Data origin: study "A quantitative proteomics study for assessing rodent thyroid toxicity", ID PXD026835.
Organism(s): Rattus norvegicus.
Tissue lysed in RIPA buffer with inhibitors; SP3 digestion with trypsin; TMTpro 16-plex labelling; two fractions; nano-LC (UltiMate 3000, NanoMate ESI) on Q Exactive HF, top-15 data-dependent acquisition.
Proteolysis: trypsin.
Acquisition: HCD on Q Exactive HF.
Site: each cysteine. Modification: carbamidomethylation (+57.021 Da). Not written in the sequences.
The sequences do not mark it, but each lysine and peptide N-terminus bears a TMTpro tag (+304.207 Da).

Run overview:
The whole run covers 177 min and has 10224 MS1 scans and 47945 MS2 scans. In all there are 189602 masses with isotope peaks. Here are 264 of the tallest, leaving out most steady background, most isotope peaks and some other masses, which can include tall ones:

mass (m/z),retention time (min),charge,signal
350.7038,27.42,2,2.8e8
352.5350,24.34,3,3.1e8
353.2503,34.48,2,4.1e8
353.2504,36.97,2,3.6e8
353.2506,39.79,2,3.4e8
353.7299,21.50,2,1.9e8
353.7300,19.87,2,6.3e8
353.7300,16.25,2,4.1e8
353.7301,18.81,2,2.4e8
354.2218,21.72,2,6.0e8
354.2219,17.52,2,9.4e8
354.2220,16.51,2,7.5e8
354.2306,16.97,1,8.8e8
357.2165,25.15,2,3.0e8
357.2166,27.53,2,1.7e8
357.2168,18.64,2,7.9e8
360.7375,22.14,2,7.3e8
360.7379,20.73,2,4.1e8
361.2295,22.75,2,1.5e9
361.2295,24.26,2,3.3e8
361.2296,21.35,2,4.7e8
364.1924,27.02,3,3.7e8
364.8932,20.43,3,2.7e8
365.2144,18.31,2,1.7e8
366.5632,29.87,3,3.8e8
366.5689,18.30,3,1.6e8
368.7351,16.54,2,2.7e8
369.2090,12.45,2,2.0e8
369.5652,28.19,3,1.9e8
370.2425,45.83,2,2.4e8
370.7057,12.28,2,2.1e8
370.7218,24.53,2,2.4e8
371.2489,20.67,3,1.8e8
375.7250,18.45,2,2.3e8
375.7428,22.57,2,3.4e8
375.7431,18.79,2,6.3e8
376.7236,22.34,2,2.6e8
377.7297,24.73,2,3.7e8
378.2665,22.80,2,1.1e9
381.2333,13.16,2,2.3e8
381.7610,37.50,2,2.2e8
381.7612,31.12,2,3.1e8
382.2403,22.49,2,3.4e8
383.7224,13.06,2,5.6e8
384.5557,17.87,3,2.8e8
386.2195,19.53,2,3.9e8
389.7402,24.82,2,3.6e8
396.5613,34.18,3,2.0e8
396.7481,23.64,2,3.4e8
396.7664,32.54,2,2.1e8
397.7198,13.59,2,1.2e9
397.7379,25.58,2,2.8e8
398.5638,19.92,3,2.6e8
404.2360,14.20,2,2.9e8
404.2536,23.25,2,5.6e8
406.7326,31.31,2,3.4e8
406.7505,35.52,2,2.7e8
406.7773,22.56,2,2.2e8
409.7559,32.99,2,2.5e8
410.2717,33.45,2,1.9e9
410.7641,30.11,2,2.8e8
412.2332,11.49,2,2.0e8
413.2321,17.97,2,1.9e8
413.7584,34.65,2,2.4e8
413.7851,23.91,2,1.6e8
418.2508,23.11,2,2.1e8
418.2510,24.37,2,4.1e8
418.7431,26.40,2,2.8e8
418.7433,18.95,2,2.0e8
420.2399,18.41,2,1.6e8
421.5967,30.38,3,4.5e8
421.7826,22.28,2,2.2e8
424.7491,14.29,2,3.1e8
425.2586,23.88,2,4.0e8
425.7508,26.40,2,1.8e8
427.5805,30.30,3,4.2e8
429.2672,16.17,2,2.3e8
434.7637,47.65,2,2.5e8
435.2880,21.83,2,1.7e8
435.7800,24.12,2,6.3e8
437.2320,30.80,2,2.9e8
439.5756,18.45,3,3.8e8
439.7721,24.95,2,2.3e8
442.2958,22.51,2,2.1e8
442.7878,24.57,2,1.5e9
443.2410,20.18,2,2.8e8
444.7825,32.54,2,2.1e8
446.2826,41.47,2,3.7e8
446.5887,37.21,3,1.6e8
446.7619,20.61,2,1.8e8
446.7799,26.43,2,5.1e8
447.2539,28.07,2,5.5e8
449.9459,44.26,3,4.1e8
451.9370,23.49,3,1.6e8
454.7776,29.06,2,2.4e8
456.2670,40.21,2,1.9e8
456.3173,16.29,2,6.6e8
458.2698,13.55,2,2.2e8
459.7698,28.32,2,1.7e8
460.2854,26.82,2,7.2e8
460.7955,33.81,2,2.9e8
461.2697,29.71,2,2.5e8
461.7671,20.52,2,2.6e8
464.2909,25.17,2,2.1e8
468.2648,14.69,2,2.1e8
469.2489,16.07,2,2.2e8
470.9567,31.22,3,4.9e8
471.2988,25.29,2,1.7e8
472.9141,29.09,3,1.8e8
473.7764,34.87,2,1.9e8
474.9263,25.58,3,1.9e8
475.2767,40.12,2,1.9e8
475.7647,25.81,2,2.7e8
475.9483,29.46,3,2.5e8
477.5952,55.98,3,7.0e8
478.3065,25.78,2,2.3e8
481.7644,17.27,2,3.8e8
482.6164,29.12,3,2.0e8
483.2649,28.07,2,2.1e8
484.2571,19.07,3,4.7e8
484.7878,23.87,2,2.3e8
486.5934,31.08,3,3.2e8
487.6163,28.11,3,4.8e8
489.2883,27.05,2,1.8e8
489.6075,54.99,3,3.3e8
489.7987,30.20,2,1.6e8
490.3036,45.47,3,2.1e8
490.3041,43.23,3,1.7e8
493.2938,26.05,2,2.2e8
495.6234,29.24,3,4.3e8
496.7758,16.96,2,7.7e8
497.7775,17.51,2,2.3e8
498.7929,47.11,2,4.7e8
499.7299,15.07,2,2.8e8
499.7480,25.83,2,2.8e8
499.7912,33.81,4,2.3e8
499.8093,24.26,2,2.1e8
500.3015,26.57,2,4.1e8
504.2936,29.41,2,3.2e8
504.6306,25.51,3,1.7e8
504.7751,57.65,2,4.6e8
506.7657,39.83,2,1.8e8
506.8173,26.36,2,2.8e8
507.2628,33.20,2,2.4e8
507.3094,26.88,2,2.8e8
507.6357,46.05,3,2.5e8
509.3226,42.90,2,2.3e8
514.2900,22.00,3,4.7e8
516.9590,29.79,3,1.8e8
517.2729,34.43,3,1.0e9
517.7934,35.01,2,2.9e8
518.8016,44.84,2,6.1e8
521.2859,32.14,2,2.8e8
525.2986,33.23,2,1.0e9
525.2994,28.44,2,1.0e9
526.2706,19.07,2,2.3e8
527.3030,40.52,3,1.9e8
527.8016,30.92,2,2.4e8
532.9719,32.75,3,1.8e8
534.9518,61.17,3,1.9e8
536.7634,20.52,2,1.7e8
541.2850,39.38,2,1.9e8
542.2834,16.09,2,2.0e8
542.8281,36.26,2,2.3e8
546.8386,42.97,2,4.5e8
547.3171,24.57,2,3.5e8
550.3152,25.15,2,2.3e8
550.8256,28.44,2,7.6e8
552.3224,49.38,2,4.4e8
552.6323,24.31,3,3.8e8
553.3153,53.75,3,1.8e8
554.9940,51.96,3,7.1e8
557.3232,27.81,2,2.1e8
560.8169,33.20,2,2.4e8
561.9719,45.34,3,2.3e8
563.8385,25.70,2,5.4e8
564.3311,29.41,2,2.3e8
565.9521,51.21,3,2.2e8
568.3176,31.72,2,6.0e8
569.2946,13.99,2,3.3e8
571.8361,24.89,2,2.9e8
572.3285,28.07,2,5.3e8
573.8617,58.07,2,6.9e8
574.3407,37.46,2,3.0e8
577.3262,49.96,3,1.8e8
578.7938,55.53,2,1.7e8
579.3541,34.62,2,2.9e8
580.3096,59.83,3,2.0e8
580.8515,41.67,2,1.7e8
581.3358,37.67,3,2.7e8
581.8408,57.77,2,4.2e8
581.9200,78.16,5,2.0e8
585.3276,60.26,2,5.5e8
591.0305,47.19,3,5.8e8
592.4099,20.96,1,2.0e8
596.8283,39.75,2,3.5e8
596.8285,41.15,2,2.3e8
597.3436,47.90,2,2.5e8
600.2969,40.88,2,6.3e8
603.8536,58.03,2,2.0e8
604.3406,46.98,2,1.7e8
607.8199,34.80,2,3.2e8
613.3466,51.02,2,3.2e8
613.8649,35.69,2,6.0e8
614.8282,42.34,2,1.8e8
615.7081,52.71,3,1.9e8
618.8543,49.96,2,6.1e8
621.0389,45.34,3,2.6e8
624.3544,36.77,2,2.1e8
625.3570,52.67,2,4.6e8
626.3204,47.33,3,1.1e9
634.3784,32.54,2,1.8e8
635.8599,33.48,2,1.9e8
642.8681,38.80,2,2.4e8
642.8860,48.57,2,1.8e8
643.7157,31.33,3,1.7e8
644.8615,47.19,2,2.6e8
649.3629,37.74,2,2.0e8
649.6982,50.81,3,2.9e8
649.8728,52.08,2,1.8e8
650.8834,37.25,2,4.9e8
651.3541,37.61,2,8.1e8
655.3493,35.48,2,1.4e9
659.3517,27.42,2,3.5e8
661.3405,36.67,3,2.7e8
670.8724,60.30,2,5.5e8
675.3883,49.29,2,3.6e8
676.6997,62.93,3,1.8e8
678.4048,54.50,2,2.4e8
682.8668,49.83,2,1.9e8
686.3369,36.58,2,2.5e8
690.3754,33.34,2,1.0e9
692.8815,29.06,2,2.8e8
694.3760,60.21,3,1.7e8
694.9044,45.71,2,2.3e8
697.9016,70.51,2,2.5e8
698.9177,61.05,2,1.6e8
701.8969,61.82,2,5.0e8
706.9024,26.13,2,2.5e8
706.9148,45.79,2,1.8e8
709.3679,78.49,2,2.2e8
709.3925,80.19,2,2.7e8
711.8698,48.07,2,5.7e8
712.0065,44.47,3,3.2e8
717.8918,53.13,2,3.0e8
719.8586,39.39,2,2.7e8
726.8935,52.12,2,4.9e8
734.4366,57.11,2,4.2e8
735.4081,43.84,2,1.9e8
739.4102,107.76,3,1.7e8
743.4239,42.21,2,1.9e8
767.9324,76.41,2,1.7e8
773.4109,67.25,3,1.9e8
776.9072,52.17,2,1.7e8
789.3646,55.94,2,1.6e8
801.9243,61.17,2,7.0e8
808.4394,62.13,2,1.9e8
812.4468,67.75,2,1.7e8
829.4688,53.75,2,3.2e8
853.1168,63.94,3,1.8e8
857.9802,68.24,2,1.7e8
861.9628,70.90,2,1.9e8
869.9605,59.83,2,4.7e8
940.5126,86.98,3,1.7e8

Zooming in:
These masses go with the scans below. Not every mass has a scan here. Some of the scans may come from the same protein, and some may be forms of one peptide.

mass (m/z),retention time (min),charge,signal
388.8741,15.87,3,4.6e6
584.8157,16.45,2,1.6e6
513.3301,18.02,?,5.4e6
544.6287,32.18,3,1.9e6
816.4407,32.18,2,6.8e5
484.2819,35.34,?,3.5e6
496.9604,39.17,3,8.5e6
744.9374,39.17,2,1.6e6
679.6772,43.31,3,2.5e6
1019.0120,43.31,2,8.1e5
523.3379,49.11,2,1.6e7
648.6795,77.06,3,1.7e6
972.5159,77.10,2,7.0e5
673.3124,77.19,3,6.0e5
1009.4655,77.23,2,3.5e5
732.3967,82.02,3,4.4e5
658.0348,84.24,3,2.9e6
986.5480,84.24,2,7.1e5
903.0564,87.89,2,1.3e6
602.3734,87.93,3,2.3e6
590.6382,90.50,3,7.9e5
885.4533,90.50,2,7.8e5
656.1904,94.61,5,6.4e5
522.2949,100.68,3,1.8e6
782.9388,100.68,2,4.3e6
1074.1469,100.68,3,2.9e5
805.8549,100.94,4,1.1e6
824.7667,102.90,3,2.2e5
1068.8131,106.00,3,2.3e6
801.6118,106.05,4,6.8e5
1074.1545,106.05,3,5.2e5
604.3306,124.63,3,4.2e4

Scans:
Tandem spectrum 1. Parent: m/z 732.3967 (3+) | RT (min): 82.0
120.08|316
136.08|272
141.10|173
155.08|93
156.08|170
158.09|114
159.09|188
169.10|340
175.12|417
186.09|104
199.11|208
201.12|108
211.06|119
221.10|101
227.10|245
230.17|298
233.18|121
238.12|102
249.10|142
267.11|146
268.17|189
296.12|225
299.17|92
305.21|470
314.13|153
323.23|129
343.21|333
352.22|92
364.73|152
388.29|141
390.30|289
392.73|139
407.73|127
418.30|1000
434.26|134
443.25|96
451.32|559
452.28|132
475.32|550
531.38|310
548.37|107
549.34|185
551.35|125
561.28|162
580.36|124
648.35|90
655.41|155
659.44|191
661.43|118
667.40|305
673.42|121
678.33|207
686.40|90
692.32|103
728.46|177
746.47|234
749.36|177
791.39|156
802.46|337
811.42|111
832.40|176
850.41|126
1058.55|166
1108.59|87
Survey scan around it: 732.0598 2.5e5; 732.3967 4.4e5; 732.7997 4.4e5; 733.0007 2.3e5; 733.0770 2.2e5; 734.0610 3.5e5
Possible identities:
1. LMHQALEDLPQGVDPAR via the M+1 peak, probability 45%
From: Villin-like (Vill, D3Z8F1), if the peptide is right
Assigned peaks:
y1-NH3: 158.09
y1: 175.12
intact tag: 305.21
y3: 343.21
a1: 390.30
b4^2: 407.73
b1: 418.30
b5^2: 443.25
b2: 549.34
b3: 686.40

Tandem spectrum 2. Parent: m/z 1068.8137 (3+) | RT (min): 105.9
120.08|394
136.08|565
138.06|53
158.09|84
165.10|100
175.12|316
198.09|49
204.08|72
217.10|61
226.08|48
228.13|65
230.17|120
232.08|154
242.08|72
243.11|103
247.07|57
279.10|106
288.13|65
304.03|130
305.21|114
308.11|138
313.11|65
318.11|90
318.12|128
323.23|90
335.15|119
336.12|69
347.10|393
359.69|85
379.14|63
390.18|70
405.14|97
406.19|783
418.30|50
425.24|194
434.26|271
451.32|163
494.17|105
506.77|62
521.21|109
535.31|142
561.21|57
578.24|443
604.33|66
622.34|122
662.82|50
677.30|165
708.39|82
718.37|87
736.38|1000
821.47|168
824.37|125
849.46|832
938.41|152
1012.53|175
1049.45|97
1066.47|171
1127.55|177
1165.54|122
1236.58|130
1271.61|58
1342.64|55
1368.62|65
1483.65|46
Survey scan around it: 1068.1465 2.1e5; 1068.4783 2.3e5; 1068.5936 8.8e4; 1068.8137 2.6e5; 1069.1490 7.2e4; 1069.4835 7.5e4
Possible identities:
1. ETSNIYDGSAFCADMAVQNFVGDACR via the M+2 peak, probability 99%
From: Urocanate hydratase (Uroc1, D3ZIC2)
Assigned peaks:
immonium F: 120.08
immonium Y: 136.08
y1-NH3: 158.09
y1: 175.12
internal CA-CO: 204.08
internal NI: 228.13
internal CA: 232.08
internal QN: 243.11
internal DM: 247.07
internal YD: 279.10
intact tag: 305.21
internal FC: 308.11
internal ADM: 318.11
y2-NH3: 318.12
y2: 335.15
internal YDG: 336.12
internal CAD: 347.10
internal AFC: 379.14
internal QNF: 390.18
y3: 406.19
b1: 434.26
internal FCAD: 494.17
y4: 521.21
b2: 535.31
y5-NH3: 561.21
y5: 578.24
b3-H2O: 604.33
b3: 622.34
y6: 677.30
a4: 708.39
b4-H2O: 718.37
b4: 736.38
a5: 821.47
y7: 824.37
b5: 849.46
y8: 938.41
b6: 1012.53
y9-NH3: 1049.45
y9: 1066.47
b7: 1127.55
y10: 1165.54
y11: 1236.58
b9: 1271.61
b10: 1342.64

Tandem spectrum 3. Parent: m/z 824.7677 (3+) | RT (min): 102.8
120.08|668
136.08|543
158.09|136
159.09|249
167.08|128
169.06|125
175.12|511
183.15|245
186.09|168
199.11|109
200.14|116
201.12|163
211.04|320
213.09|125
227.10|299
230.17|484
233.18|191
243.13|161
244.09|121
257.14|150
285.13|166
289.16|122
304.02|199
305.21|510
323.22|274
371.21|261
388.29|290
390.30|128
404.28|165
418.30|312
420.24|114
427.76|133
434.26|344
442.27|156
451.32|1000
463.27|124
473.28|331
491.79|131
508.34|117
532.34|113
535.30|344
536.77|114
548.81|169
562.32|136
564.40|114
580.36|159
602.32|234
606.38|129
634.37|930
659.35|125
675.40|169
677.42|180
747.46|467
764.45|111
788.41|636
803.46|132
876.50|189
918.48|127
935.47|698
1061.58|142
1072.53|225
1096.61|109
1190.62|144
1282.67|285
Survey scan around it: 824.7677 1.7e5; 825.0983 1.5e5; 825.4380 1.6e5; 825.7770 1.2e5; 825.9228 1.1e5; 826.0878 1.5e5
Possible identities:
1. ETVLEGQEPLHFWEALGGR, probability 99%
From: Villin-like (Vill, D3Z8F1)
Assigned peaks:
immonium F: 120.08
y1-NH3: 158.09
immonium W: 159.09
y1: 175.12
internal GQ: 186.09
internal EP-CO: 199.11
internal TV: 201.12
internal EP: 227.10
internal LE: 243.13
internal HF-CO: 257.14
internal HF: 285.13
y3: 289.16
intact tag: 305.21
b1: 434.26
y5: 473.28
b2: 535.30
y9^2: 536.77
y6: 602.32
a3: 606.38
b3: 634.37
b4: 747.46
y7: 788.41
b5: 876.50
y8: 935.47
b7: 1061.58
y9: 1072.53
b8: 1190.62
y11: 1282.67

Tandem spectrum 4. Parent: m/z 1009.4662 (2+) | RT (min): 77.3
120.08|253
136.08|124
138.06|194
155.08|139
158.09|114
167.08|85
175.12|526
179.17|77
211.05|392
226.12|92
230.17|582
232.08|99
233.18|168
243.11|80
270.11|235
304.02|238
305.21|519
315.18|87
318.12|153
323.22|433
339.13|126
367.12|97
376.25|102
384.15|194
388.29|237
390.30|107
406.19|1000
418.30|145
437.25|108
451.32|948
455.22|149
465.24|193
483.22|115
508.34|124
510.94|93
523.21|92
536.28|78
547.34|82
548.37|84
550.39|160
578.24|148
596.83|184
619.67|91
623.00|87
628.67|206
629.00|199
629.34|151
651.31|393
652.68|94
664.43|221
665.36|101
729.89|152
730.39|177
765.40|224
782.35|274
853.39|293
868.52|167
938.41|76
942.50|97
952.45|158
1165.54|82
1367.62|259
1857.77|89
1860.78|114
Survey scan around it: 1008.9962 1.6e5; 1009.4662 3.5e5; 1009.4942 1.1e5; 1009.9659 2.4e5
Possible identities:
1. CADMAVQNFVGDACR, probability 99%
From: Urocanate hydratase (Uroc1, D3ZIC2)
Assigned peaks:
immonium F: 120.08
y1-NH3: 158.09
y1: 175.12
intact tag: 305.21
y2-NH3: 318.12
y3: 406.19
a1: 437.25
b1: 465.24
b2: 536.28
y5: 578.24
b3: 651.31
b4: 782.35
b5: 853.39
y8: 938.41
b6: 952.45
y10: 1165.54
y12: 1367.62

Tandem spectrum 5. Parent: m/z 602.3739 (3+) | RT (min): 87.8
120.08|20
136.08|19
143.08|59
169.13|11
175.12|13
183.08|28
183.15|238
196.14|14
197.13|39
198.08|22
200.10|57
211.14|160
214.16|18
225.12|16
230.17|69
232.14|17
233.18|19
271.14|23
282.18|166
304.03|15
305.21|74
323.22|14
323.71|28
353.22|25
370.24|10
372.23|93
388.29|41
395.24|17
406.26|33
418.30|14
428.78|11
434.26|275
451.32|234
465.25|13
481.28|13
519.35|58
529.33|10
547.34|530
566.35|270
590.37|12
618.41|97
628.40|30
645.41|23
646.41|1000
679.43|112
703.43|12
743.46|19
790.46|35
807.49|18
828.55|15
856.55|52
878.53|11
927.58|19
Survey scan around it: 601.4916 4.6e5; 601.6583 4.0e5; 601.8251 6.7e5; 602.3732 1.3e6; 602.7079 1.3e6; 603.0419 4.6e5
Possible identities:
1. ELVPIAAQLDK, probability 99%
From: Short-chain specific acyl-CoA dehydrogenase, mitochondrial (Acads, P15651)
Assigned peaks:
internal AA: 143.08
internal VP-CO: 169.13
internal PI-CO: 183.15
internal VP: 197.13
internal AQ: 200.10
internal PI: 211.14
internal AAQ: 271.14
internal PIA: 282.18
intact tag: 305.21
internal PIAA: 353.22
y4-H2O^2: 395.24
a1: 406.26
b1: 434.26
y1: 451.32
internal PIAAQ: 481.28
a2: 519.35
b2-H2O: 529.33
b2: 547.34
y2: 566.35
a3: 618.41
b3-H2O: 628.40
b3: 646.41
y3: 679.43
b4: 743.46
y4-NH3: 790.46
y4: 807.49
a5: 828.55
b5: 856.55
y5: 878.53
b6: 927.58

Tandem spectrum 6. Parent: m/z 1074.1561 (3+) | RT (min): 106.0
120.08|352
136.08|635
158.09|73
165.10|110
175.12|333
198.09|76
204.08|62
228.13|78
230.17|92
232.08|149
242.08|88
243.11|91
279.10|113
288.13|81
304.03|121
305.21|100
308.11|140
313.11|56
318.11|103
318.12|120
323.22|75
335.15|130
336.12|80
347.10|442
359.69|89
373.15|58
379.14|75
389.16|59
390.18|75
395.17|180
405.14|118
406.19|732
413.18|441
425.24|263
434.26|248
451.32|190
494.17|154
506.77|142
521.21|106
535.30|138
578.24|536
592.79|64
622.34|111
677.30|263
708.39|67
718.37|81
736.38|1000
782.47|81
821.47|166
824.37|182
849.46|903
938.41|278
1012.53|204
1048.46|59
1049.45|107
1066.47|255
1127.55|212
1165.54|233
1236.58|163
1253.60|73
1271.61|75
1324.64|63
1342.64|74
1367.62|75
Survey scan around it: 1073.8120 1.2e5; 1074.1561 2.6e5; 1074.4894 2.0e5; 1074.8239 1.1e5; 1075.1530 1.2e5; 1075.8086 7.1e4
Possible identities:
1. ETSNIYDGSAFCADM[Oxidation]AVQNFVGDACR via the M+2 peak, probability 90%
From: Urocanate hydratase (Uroc1, D3ZIC2)
Assigned peaks:
immonium F: 120.08
immonium Y: 136.08
y1-NH3: 158.09
y1: 175.12
internal CA-CO: 204.08
internal NI: 228.13
internal CA: 232.08
internal QN: 243.11
internal YD: 279.10
intact tag: 305.21
internal FC: 308.11
y2-NH3: 318.12
y2: 335.15
internal YDG: 336.12
internal CAD: 347.10
internal AFC: 379.14
y3-NH3: 389.16
internal QNF: 390.18
y3: 406.19
b1: 434.26
internal FCAD: 494.17
y4: 521.21
b2: 535.30
y5: 578.24
b3: 622.34
y6: 677.30
a4: 708.39
b4-H2O: 718.37
b4: 736.38
a5: 821.47
y7: 824.37
b5: 849.46
y8: 938.41
b6: 1012.53
y9-H2O: 1048.46
y9-NH3: 1049.45
y9: 1066.47
b7: 1127.55
y10: 1165.54
y11: 1236.58
b9-H2O: 1253.60
b9: 1271.61
b10-H2O: 1324.64
b10: 1342.64

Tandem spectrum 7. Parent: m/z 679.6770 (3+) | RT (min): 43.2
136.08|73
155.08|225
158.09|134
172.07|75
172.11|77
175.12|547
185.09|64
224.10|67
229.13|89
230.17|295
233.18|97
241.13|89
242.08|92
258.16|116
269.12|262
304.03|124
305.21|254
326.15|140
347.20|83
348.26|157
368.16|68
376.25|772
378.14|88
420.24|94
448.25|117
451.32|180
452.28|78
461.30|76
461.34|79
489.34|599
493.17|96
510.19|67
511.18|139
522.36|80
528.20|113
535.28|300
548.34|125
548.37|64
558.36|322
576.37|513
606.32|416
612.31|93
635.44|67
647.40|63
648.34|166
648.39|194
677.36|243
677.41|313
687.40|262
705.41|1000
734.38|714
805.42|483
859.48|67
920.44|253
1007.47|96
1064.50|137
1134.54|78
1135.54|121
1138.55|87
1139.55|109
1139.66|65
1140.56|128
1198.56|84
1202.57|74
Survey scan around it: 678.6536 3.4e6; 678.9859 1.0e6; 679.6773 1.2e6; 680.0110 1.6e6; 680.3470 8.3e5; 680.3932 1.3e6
Possible identities:
1. ALSEPGNGSDAGAASTTAR, probability 99%
From: Short-chain specific acyl-CoA dehydrogenase, mitochondrial (Acads, P15651)
Assigned peaks:
internal PG: 155.08
y1-NH3: 158.09
internal GN: 172.07
y1: 175.12
y2-NH3: 229.13
internal PGN: 269.12
intact tag: 305.21
internal PGNG: 326.15
y3: 347.20
a1: 348.26
b1: 376.25
y4: 448.25
a2: 461.34
b2: 489.34
internal PGNGSD: 528.20
y5: 535.28
a3: 548.37
b3-H2O: 558.36
b3: 576.37
y6: 606.32
y7: 677.36
a4: 677.41
b4-H2O: 687.40
b4: 705.41
y8: 734.38
y9: 805.42
b6: 859.48
y10: 920.44
y11: 1007.47
y12: 1064.50

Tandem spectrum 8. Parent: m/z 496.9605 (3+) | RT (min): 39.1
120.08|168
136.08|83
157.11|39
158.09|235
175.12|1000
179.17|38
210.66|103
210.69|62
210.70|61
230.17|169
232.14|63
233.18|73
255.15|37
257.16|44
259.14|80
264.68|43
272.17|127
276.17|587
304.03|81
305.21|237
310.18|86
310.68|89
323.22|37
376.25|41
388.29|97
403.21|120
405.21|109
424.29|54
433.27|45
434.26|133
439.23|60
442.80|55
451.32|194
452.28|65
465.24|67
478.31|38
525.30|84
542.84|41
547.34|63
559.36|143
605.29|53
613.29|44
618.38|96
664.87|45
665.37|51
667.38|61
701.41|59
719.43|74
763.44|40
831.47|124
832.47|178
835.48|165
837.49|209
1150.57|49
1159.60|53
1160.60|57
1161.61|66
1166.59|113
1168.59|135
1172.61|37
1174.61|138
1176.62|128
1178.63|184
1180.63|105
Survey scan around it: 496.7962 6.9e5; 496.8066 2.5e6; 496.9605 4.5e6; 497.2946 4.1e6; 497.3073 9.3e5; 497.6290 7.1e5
Possible identities:
1. FKAEETR, probability 99%
From: RCG33529, isoform CRA_c (rCG_33529, A6HIL3)
Assigned peaks:
immonium F: 120.08
y1-H2O: 157.11
y1-NH3: 158.09
y1: 175.12
y2-NH3: 259.14
y2: 276.17
intact tag: 305.21
y3: 405.21
a1: 424.29
b2^2: 442.80
b1: 452.28
b3^2: 478.31
b4^2: 542.84
y5: 605.29

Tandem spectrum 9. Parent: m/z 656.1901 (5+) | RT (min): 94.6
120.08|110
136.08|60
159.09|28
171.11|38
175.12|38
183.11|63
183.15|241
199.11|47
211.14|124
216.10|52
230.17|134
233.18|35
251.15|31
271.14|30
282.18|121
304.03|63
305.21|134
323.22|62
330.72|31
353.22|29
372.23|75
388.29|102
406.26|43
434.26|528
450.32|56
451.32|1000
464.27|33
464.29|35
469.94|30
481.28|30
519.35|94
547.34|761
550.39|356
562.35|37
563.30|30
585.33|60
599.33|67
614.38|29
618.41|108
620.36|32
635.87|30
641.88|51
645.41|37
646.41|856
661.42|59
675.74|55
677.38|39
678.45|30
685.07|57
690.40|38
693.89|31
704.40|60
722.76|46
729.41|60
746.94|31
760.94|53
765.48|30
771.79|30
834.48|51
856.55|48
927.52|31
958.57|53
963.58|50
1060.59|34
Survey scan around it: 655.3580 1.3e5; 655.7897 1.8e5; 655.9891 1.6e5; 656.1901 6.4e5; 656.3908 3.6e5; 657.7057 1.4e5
Possible identities:
1. ELVPIAAQLDKEHLFPTSQVK via the M+1 peak, probability 99%
From: Short-chain specific acyl-CoA dehydrogenase, mitochondrial (Acads, P15651)
Assigned peaks:
immonium F: 120.08
internal PT-CO: 171.11
internal PI-CO: 183.15
internal PT: 199.11
internal PI: 211.14
internal SQ: 216.10
internal HL: 251.15
internal AAQ: 271.14
internal PIA: 282.18
intact tag: 305.21
internal PIAA: 353.22
a1: 406.26
b1: 434.26
y1: 451.32
internal PIAAQ: 481.28
a2: 519.35
b2: 547.34
y2: 550.39
internal KE: 562.35
a3: 618.41
b3: 646.41
y3-NH3: 661.42
internal DKE: 677.38
y3: 678.45
b13^3: 685.07
b14^3: 722.76
y4: 765.48
b15^3: 771.79
b5: 856.55
b12^2: 958.57
y6: 963.58

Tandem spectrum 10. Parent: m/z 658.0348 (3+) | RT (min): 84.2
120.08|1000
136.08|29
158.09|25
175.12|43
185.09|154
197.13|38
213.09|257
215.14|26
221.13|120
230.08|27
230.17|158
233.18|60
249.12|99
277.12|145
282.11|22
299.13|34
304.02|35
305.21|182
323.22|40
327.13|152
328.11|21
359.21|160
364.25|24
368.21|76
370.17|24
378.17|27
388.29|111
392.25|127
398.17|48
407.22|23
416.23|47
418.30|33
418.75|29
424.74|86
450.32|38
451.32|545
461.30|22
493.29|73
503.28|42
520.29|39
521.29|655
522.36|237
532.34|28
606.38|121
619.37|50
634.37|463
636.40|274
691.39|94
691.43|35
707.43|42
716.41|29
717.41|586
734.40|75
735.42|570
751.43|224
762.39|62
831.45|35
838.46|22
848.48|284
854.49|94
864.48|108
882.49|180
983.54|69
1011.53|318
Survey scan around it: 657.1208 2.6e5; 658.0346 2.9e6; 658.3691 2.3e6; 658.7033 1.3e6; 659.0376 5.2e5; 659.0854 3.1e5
Possible identities:
1. SEITFELPDNAK, probability 99%
From: Transmembrane emp24 domain-containing protein 7 (Tmed7, D3ZTX0)
Assigned peaks:
immonium F: 120.08
internal PD-CO: 185.09
internal IT-H2O: 197.13
internal PD: 213.09
internal IT: 215.14
internal TF-CO: 221.13
internal DN: 230.08
internal TF: 249.12
internal FE: 277.12
intact tag: 305.21
internal PDN: 327.13
a1: 364.25
internal TFE: 378.17
b1: 392.25
internal PDNA: 398.17
y5-NH3^2: 416.23
y5^2: 424.74
y1: 451.32
a2: 493.29
b2-H2O: 503.28
b2: 521.29
y2: 522.36
a3: 606.38
y3-NH3: 619.37
b3: 634.37
y3: 636.40
a4: 707.43
b4-H2O: 717.41
y4-NH3: 734.40
b4: 735.42
y4: 751.43
y5-NH3: 831.45
y5: 848.48
a5: 854.49
b5-H2O: 864.48
b5: 882.49
a6: 983.54
b6: 1011.53

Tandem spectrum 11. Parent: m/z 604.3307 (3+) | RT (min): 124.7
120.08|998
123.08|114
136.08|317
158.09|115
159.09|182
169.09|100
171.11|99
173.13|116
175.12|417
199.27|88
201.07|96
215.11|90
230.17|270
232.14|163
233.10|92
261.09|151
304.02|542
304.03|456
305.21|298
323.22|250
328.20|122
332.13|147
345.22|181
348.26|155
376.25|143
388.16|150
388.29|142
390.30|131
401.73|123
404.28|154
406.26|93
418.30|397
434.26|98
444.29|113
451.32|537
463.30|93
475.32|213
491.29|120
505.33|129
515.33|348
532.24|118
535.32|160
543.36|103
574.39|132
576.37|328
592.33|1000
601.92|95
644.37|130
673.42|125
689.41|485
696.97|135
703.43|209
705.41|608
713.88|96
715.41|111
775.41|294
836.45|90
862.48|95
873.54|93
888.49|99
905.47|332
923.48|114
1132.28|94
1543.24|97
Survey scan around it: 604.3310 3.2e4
Possible identities:
1. ATDLMSIMEAVLGR, probability 99%
From: Villin-like (Vill, D3Z8F1)
Assigned peaks:
y1-NH3: 158.09
y1: 175.12
y2-NH3: 215.11
y2: 232.14
intact tag: 305.21
y3-NH3: 328.20
internal MEA: 332.13
y3: 345.22
a1: 348.26
b1: 376.25
y4: 444.29
y5: 515.33
b3: 592.33
y6: 644.37
b4: 705.41
y7: 775.41
b5: 836.45
y8: 888.49
b6-H2O: 905.47
b6: 923.48

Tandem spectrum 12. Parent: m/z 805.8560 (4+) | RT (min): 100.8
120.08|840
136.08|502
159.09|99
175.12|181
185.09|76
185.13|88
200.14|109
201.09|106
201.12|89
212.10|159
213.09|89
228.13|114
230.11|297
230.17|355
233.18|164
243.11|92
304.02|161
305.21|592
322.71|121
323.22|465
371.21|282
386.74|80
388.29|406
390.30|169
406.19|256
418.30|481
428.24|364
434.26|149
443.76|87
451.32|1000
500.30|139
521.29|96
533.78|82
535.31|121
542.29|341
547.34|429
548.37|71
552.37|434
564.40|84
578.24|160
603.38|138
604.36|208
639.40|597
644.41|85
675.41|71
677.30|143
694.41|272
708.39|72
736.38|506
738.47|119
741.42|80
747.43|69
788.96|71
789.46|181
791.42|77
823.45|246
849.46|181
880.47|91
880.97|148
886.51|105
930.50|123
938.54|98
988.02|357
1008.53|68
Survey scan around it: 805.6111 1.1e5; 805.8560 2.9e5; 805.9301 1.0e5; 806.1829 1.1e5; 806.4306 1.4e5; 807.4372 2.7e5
Possible identities:
1. ETSNIYDGSAFCADM[Oxidation]AVQN[Deamidated]FVGDACR via the M+1 peak, probability 60%
2. ETSNIYDGSAFCADM[Oxidation]AVQ[Deamidated]NFVGDACR via the M+1 peak, probability 20%
From: Urocanate hydratase (Uroc1, D3ZIC2), if the peptide is right
Assigned peaks (top candidate):
immonium F: 120.08
immonium Y: 136.08
y1: 175.12
intact tag: 305.21
y3: 406.19
b1: 434.26
b2: 535.31
y5: 578.24
y6: 677.30
a4: 708.39
b4: 736.38
b5: 849.46

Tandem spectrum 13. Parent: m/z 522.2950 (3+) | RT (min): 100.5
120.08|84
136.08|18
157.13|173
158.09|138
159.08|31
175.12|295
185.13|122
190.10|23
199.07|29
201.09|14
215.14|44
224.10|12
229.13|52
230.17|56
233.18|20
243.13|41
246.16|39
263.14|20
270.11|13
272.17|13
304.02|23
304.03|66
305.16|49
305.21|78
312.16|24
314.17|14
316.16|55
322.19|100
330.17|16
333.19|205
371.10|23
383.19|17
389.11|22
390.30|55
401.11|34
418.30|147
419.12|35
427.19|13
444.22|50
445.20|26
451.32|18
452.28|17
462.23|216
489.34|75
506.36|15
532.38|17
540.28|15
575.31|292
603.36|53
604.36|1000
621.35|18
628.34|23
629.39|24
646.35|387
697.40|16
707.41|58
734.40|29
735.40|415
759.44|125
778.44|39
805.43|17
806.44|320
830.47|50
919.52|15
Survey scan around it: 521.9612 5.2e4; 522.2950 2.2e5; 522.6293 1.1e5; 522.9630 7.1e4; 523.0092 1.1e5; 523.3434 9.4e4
Possible identities:
1. LADMALALESAR, probability 99%
From: Short-chain specific acyl-CoA dehydrogenase, mitochondrial (Acads, P15651)
Assigned peaks:
internal AL-CO: 157.13
y1-NH3: 158.09
internal SA: 159.08
y1: 175.12
internal AL: 185.13
internal LE-CO: 215.14
y2-NH3: 229.13
internal LE: 243.13
y2: 246.16
intact tag: 305.21
internal LES-H2O: 312.16
internal ALE: 314.17
y3-NH3: 316.16
internal LES: 330.17
y3: 333.19
a1: 390.30
b1: 418.30
y4-H2O: 444.22
y4-NH3: 445.20
y4: 462.23
b2: 489.34
y5: 575.31
b3: 604.36
y6-H2O: 628.34
y6: 646.35
a4: 707.41
b4: 735.40
y7: 759.44
a5: 778.44
b5: 806.44
y8: 830.47
b6: 919.52

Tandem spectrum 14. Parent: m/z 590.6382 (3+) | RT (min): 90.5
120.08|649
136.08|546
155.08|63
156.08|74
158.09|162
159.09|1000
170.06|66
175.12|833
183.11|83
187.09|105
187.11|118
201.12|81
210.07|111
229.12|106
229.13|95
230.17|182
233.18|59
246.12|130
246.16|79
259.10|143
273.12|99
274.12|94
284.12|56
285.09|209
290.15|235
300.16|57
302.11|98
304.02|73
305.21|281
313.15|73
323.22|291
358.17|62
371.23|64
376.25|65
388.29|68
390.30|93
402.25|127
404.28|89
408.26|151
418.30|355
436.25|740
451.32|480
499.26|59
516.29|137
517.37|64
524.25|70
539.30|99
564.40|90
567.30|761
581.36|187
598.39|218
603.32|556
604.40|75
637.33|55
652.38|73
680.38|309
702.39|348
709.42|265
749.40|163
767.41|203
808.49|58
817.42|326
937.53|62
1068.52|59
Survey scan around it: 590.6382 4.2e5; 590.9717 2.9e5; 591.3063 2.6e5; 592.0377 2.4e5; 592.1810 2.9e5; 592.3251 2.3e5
Possible identities:
1. MMLSWDVSNGVAR, probability 99%
From: Urocanate hydratase (Uroc1, D3ZIC2)
Assigned peaks:
y1-NH3: 158.09
immonium W: 159.09
y1: 175.12
internal LS-H2O: 183.11
internal VS: 187.11
internal LS: 201.12
y2-NH3: 229.13
internal SW-CO: 246.12
y2: 246.16
internal SNG: 259.10
internal SW: 274.12
internal WD: 302.11
intact tag: 305.21
internal VSNG: 358.17
y4: 402.25
a1: 408.26
b1: 436.25
y5-NH3: 499.26
y5: 516.29
a2: 539.30
b2: 567.30
y6: 603.32
a3: 652.38
b3: 680.38
y7: 702.39
b4-H2O: 749.40
b4: 767.41
y8: 817.42
b6: 1068.52

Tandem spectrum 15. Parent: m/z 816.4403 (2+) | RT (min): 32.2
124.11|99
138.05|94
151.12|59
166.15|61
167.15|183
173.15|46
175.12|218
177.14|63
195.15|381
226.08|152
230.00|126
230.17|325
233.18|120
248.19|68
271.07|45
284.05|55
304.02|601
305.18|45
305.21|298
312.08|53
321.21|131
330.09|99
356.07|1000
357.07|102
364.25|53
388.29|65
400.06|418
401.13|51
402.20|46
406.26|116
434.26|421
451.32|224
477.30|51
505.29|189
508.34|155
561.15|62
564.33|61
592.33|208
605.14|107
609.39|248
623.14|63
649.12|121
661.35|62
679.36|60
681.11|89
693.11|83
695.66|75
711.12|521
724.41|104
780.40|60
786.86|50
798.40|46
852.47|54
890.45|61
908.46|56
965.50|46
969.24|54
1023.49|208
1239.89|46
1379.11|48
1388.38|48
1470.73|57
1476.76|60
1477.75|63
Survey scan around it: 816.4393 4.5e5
Possible identities:
1. EASSTQDTGK, probability 99%
From: Tyrosine-protein kinase CSK (Csk, P32577)
Assigned peaks:
intact tag: 305.21
a1: 406.26
b1: 434.26
y1: 451.32
a2: 477.30
b2: 505.29
y2: 508.34
a3: 564.33
b3: 592.33
y3: 609.39
b4-H2O: 661.35
b4: 679.36
y4: 724.41
b5: 780.40
y5: 852.47
b6-H2O: 890.45
b6: 908.46
b7: 1023.49

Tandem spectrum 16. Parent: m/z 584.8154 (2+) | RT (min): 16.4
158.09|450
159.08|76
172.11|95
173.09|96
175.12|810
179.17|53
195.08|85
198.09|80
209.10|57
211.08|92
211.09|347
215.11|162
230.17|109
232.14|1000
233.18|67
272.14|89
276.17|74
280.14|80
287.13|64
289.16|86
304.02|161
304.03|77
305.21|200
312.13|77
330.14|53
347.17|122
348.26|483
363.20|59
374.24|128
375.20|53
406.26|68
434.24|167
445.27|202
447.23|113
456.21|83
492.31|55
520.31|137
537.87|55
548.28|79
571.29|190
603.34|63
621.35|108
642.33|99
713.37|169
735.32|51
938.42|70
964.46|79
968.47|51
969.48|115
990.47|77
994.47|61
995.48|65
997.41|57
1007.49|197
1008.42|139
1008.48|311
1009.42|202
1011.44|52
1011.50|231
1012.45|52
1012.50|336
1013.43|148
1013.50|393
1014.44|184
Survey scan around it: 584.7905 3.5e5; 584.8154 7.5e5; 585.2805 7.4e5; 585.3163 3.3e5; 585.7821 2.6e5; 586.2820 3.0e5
Possible identities:
1. SGATTGTGGR, probability 99%
From: Phosphoribosylformylglycinamidine synthase (Pfas, D4AB17)
Assigned peaks:
y1-NH3: 158.09
y1: 175.12
y2-NH3: 215.11
y2: 232.14
y3-NH3: 272.14
y3: 289.16
intact tag: 305.21
y5: 447.23
a3: 492.31
b3: 520.31
y6: 548.28
b4-H2O: 603.34
b4: 621.35

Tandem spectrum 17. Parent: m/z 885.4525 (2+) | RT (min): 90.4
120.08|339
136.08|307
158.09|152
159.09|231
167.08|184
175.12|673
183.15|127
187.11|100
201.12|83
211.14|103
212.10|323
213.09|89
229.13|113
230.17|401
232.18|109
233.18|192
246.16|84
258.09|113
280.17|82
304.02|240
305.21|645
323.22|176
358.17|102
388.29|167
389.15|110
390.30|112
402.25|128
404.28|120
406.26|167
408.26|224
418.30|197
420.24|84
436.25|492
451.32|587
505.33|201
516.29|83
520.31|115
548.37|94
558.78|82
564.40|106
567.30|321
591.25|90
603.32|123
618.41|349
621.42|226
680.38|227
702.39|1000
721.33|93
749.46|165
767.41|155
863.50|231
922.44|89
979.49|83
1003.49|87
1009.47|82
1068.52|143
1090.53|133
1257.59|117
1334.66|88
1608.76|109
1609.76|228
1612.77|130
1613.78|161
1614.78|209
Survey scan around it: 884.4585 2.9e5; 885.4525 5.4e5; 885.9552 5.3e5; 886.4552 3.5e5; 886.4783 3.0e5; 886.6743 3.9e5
Same neutral mass as scan 14, at another charge and at about the same time. Recurring here: scan 14's b4, b6, y1, y2, y4, y5, y6 and y7.
Possible identities:
1. MMLSWDVSNGVAR, probability 99%
From: Urocanate hydratase (Uroc1, D3ZIC2)
Assigned peaks:
y1-NH3: 158.09
immonium W: 159.09
y1: 175.12
y2-NH3: 229.13
y2: 246.16
intact tag: 305.21
internal VSNG: 358.17
internal SWD: 389.15
y4: 402.25
a1: 408.26
b1: 436.25
y5: 516.29
b2: 567.30
y6: 603.32
b3: 680.38
y7: 702.39
b4: 767.41
y9: 1003.49
b6: 1068.52
y10: 1090.53
y12: 1334.66

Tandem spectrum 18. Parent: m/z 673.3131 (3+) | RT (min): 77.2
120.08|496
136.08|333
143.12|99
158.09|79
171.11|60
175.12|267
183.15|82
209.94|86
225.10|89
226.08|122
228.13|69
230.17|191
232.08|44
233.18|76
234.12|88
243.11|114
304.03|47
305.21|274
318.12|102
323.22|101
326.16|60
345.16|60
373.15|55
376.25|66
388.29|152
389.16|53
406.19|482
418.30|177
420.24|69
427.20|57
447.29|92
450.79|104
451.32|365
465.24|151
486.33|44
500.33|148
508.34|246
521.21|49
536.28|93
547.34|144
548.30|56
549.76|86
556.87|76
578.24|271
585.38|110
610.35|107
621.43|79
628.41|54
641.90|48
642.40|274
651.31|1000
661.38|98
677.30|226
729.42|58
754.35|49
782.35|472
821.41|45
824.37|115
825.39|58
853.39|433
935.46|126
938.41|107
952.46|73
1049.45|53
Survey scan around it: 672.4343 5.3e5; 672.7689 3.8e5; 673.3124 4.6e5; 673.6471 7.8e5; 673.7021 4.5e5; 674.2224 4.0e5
Same neutral mass as scan 4, in a different charge state and at about the same time. Recurring here: that scan's b3, b4, b5, b6, y1, y3, y5 and y8.
Possible identities:
1. CADMAVQNFVGDACR, probability 99%
From: Urocanate hydratase (Uroc1, D3ZIC2)
Assigned peaks:
immonium F: 120.08
internal AV-CO: 143.12
y1-NH3: 158.09
internal AV: 171.11
y1: 175.12
internal VQ: 228.13
internal AC: 232.08
internal QN: 243.11
intact tag: 305.21
y2-NH3: 318.12
y3-NH3: 389.16
y3: 406.19
b1: 465.24
y4: 521.21
b2: 536.28
y5: 578.24
b3: 651.31
y6: 677.30
a4: 754.35
b4: 782.35
y7: 824.37
a5: 825.39
b5: 853.39
y8: 938.41
b6: 952.46
y9-NH3: 1049.45

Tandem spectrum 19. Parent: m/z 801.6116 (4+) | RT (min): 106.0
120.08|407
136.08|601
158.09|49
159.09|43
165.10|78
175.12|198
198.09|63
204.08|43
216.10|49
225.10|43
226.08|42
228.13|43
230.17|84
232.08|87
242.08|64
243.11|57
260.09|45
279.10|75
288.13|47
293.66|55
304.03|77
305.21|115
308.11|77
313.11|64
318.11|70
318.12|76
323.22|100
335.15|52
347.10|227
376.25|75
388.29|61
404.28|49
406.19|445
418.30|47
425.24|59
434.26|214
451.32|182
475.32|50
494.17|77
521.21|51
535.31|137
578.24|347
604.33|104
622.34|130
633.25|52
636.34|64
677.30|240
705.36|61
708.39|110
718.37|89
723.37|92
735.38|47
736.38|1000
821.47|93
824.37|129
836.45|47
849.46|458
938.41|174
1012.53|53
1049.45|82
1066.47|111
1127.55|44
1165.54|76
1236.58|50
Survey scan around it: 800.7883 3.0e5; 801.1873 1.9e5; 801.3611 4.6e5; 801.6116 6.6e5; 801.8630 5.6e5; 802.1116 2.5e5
Possible identities:
1. ETSNIYDGSAFCADMAVQNFVGDACR via the M+1 peak, probability 99%
From: Urocanate hydratase (Uroc1, D3ZIC2)
Assigned peaks:
immonium F: 120.08
immonium Y: 136.08
y1-NH3: 158.09
y1: 175.12
internal GSA-H2O: 198.09
internal CA-CO: 204.08
internal GSA: 216.10
internal NI: 228.13
internal CA: 232.08
internal DGS-H2O: 242.08
internal QN: 243.11
internal DGS: 260.09
internal YD: 279.10
intact tag: 305.21
internal FC: 308.11
internal ADM: 318.11
y2-NH3: 318.12
y2: 335.15
internal CAD: 347.10
y3: 406.19
b1: 434.26
internal FCAD: 494.17
y4: 521.21
b2: 535.31
y5: 578.24
b3-H2O: 604.33
b3: 622.34
y6: 677.30
a4: 708.39
b4-H2O: 718.37
b4: 736.38
a5: 821.47
y7: 824.37
b5: 849.46
y8: 938.41
b6: 1012.53
y9-NH3: 1049.45
y9: 1066.47
b7: 1127.55
y10: 1165.54
y11: 1236.58

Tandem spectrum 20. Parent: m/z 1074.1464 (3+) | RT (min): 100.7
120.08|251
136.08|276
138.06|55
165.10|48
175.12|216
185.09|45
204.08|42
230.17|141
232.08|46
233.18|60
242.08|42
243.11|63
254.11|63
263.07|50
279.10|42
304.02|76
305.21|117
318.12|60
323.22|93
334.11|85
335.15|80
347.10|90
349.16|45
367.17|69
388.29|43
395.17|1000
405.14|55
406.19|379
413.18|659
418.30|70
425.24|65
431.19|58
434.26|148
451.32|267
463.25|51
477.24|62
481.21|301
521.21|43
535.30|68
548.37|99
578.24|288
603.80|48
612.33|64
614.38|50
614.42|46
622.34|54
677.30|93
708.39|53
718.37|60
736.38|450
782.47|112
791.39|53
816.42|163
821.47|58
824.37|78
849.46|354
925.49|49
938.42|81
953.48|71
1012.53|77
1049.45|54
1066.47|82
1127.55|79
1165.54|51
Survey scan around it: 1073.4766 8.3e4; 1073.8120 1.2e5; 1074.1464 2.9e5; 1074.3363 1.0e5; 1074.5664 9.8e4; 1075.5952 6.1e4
Possible identities:
1. ETSNIYDGSAFCADM[Oxidation]AVQNFVGDACR via the M+2 peak, probability 99%
From: Urocanate hydratase (Uroc1, D3ZIC2)
Assigned peaks:
immonium F: 120.08
immonium Y: 136.08
y1: 175.12
internal CA-CO: 204.08
internal CA: 232.08
internal QN: 243.11
internal DM[Oxidation]: 263.07
internal YD: 279.10
intact tag: 305.21
y2-NH3: 318.12
internal ADM[Oxidation]: 334.11
y2: 335.15
internal CAD: 347.10
internal ADM[Oxidation]A: 405.14
y3: 406.19
b1: 434.26
y4: 521.21
b2: 535.30
y5: 578.24
b3: 622.34
y6: 677.30
a4: 708.39
b4-H2O: 718.37
b4: 736.38
a5: 821.47
y7: 824.37
b5: 849.46
y8: 938.42
b6: 1012.53
y9-NH3: 1049.45
y9: 1066.47
b7: 1127.55
y10: 1165.54

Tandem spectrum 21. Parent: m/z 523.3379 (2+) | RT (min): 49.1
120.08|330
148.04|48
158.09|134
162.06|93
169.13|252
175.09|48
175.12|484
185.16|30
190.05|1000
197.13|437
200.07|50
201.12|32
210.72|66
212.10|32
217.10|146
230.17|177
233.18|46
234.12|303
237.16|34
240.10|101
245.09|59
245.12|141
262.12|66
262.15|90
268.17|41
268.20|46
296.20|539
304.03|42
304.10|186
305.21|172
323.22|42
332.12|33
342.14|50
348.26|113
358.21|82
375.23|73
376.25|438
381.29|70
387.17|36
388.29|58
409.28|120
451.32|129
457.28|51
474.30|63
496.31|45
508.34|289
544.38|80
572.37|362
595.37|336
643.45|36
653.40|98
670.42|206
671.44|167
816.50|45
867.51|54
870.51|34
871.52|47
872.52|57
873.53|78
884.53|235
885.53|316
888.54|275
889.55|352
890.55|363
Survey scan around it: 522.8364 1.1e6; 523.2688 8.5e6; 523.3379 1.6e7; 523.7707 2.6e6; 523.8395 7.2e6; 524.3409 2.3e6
Possible identities:
1. APVVLSR, probability 99%
From: Urocanate hydratase (Uroc1, D3ZIC2)
Assigned peaks:
y1-NH3: 158.09
y1: 175.12
y2-NH3: 245.12
y2: 262.15
internal PVV: 296.20
intact tag: 305.21
a1: 348.26
y3-NH3: 358.21
y3: 375.23
b1: 376.25
internal PVVL: 409.28
y4-NH3: 457.28
y4: 474.30
internal PVVLS: 496.31
a3: 544.38
b3: 572.37
a4: 643.45
y6-NH3: 653.40
y6: 670.42
b4: 671.44

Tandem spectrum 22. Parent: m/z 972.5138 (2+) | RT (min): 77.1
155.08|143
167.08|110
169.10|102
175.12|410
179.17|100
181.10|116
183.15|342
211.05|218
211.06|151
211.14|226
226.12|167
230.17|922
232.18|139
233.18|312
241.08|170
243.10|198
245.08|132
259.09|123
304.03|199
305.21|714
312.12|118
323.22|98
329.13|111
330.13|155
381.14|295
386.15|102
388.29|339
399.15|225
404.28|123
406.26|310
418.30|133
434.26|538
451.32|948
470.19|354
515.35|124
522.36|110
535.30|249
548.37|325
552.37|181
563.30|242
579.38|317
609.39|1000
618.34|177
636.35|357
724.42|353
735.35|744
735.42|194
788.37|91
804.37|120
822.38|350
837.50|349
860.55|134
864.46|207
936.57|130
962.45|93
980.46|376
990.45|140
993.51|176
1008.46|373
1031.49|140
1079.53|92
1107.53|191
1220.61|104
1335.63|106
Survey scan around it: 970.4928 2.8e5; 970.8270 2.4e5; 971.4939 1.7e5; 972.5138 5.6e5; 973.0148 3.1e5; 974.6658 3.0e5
Possible identities:
1. EEGDSWVLN[Deamidated]GTK, probability 99%
From: Short-chain specific acyl-CoA dehydrogenase, mitochondrial (Acads, P15651)
Assigned peaks:
intact tag: 305.21
a1: 406.26
b1: 434.26
y1: 451.32
a2: 535.30
y2: 552.37
b2: 563.30
y3: 609.39
y4: 724.42
b4: 735.35
b5-H2O: 804.37
b5: 822.38
y5: 837.50
y6: 936.57
a6: 980.46
b6-H2O: 990.45
b6: 1008.46
a7: 1079.53
b7: 1107.53
b8: 1220.61
b9: 1335.63

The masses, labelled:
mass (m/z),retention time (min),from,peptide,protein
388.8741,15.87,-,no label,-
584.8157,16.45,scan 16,SGATTGTGGR,Pfas
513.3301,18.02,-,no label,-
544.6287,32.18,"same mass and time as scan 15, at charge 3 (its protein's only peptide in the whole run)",EASSTQDTGK,Csk (rests on one peptide)
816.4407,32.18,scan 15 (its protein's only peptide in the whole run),EASSTQDTGK,Csk (rests on one peptide)
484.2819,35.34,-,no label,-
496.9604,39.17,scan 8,FKAEETR,"RCG33529, isoform CRA_c (A6HIL3)"
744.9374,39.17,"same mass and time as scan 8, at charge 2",FKAEETR,"RCG33529, isoform CRA_c (A6HIL3)"
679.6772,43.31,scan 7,ALSEPGNGSDAGAASTTAR,Acads
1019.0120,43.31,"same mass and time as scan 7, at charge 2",ALSEPGNGSDAGAASTTAR,Acads
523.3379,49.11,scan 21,APVVLSR,Uroc1
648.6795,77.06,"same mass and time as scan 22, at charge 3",EEGDSWVLN[Deamidated]GTK,Acads
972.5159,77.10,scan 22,EEGDSWVLN[Deamidated]GTK,Acads
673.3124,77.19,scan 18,CADMAVQNFVGDACR,Uroc1
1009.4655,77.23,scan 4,CADMAVQNFVGDACR,Uroc1
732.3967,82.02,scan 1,LMHQALEDLPQGVDPAR via the M+1 peak (only a guess),"Vill, if the peptide is right"
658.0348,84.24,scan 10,SEITFELPDNAK,Tmed7
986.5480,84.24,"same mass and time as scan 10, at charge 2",SEITFELPDNAK,Tmed7
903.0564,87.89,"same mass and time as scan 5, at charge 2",ELVPIAAQLDK,Acads
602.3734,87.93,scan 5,ELVPIAAQLDK,Acads
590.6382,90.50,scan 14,MMLSWDVSNGVAR,Uroc1
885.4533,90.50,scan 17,MMLSWDVSNGVAR,Uroc1
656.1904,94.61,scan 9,ELVPIAAQLDKEHLFPTSQVK via the M+1 peak,Acads
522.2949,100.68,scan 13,LADMALALESAR,Acads
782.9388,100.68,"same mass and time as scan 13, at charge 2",LADMALALESAR,Acads
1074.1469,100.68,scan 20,ETSNIYDGSAFCADM[Oxidation]AVQNFVGDACR via the M+2 peak,Uroc1
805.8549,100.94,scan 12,ETSNIYDGSAFCADM[Oxidation]AVQN[Deamidated]FVGDACR via the M+1 peak (uncertain),"Uroc1, if the peptide is right"
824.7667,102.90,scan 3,ETVLEGQEPLHFWEALGGR,Vill
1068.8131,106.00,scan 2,ETSNIYDGSAFCADMAVQNFVGDACR via the M+2 peak,Uroc1
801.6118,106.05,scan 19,ETSNIYDGSAFCADMAVQNFVGDACR via the M+1 peak,Uroc1
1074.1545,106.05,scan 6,ETSNIYDGSAFCADM[Oxidation]AVQNFVGDACR via the M+2 peak,Uroc1
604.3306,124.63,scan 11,ATDLMSIMEAVLGR,Vill

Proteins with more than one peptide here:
- Scans 2, 4, 6, 14, 17, 18, 19, 20 and 21: 4 peptides of Urocanate hydratase (Uroc1, D3ZIC2). These scans cover residues 537-543, 557-582 and 621-633 of its 676 residues. Scan 12 may belong here too.
- Scans 3 and 11: 2 peptides of Villin-like (Vill, D3Z8F1). These scans cover residues 214-227 and 574-592 of its 836 residues. Scan 1 may belong here too.
- Scans 5, 7, 9, 13 and 22: 5 peptides of Short-chain specific acyl-CoA dehydrogenase, mitochondrial (Acads, P15651). These scans cover residues 52-72, 153-183 and 314-325 of its 412 residues.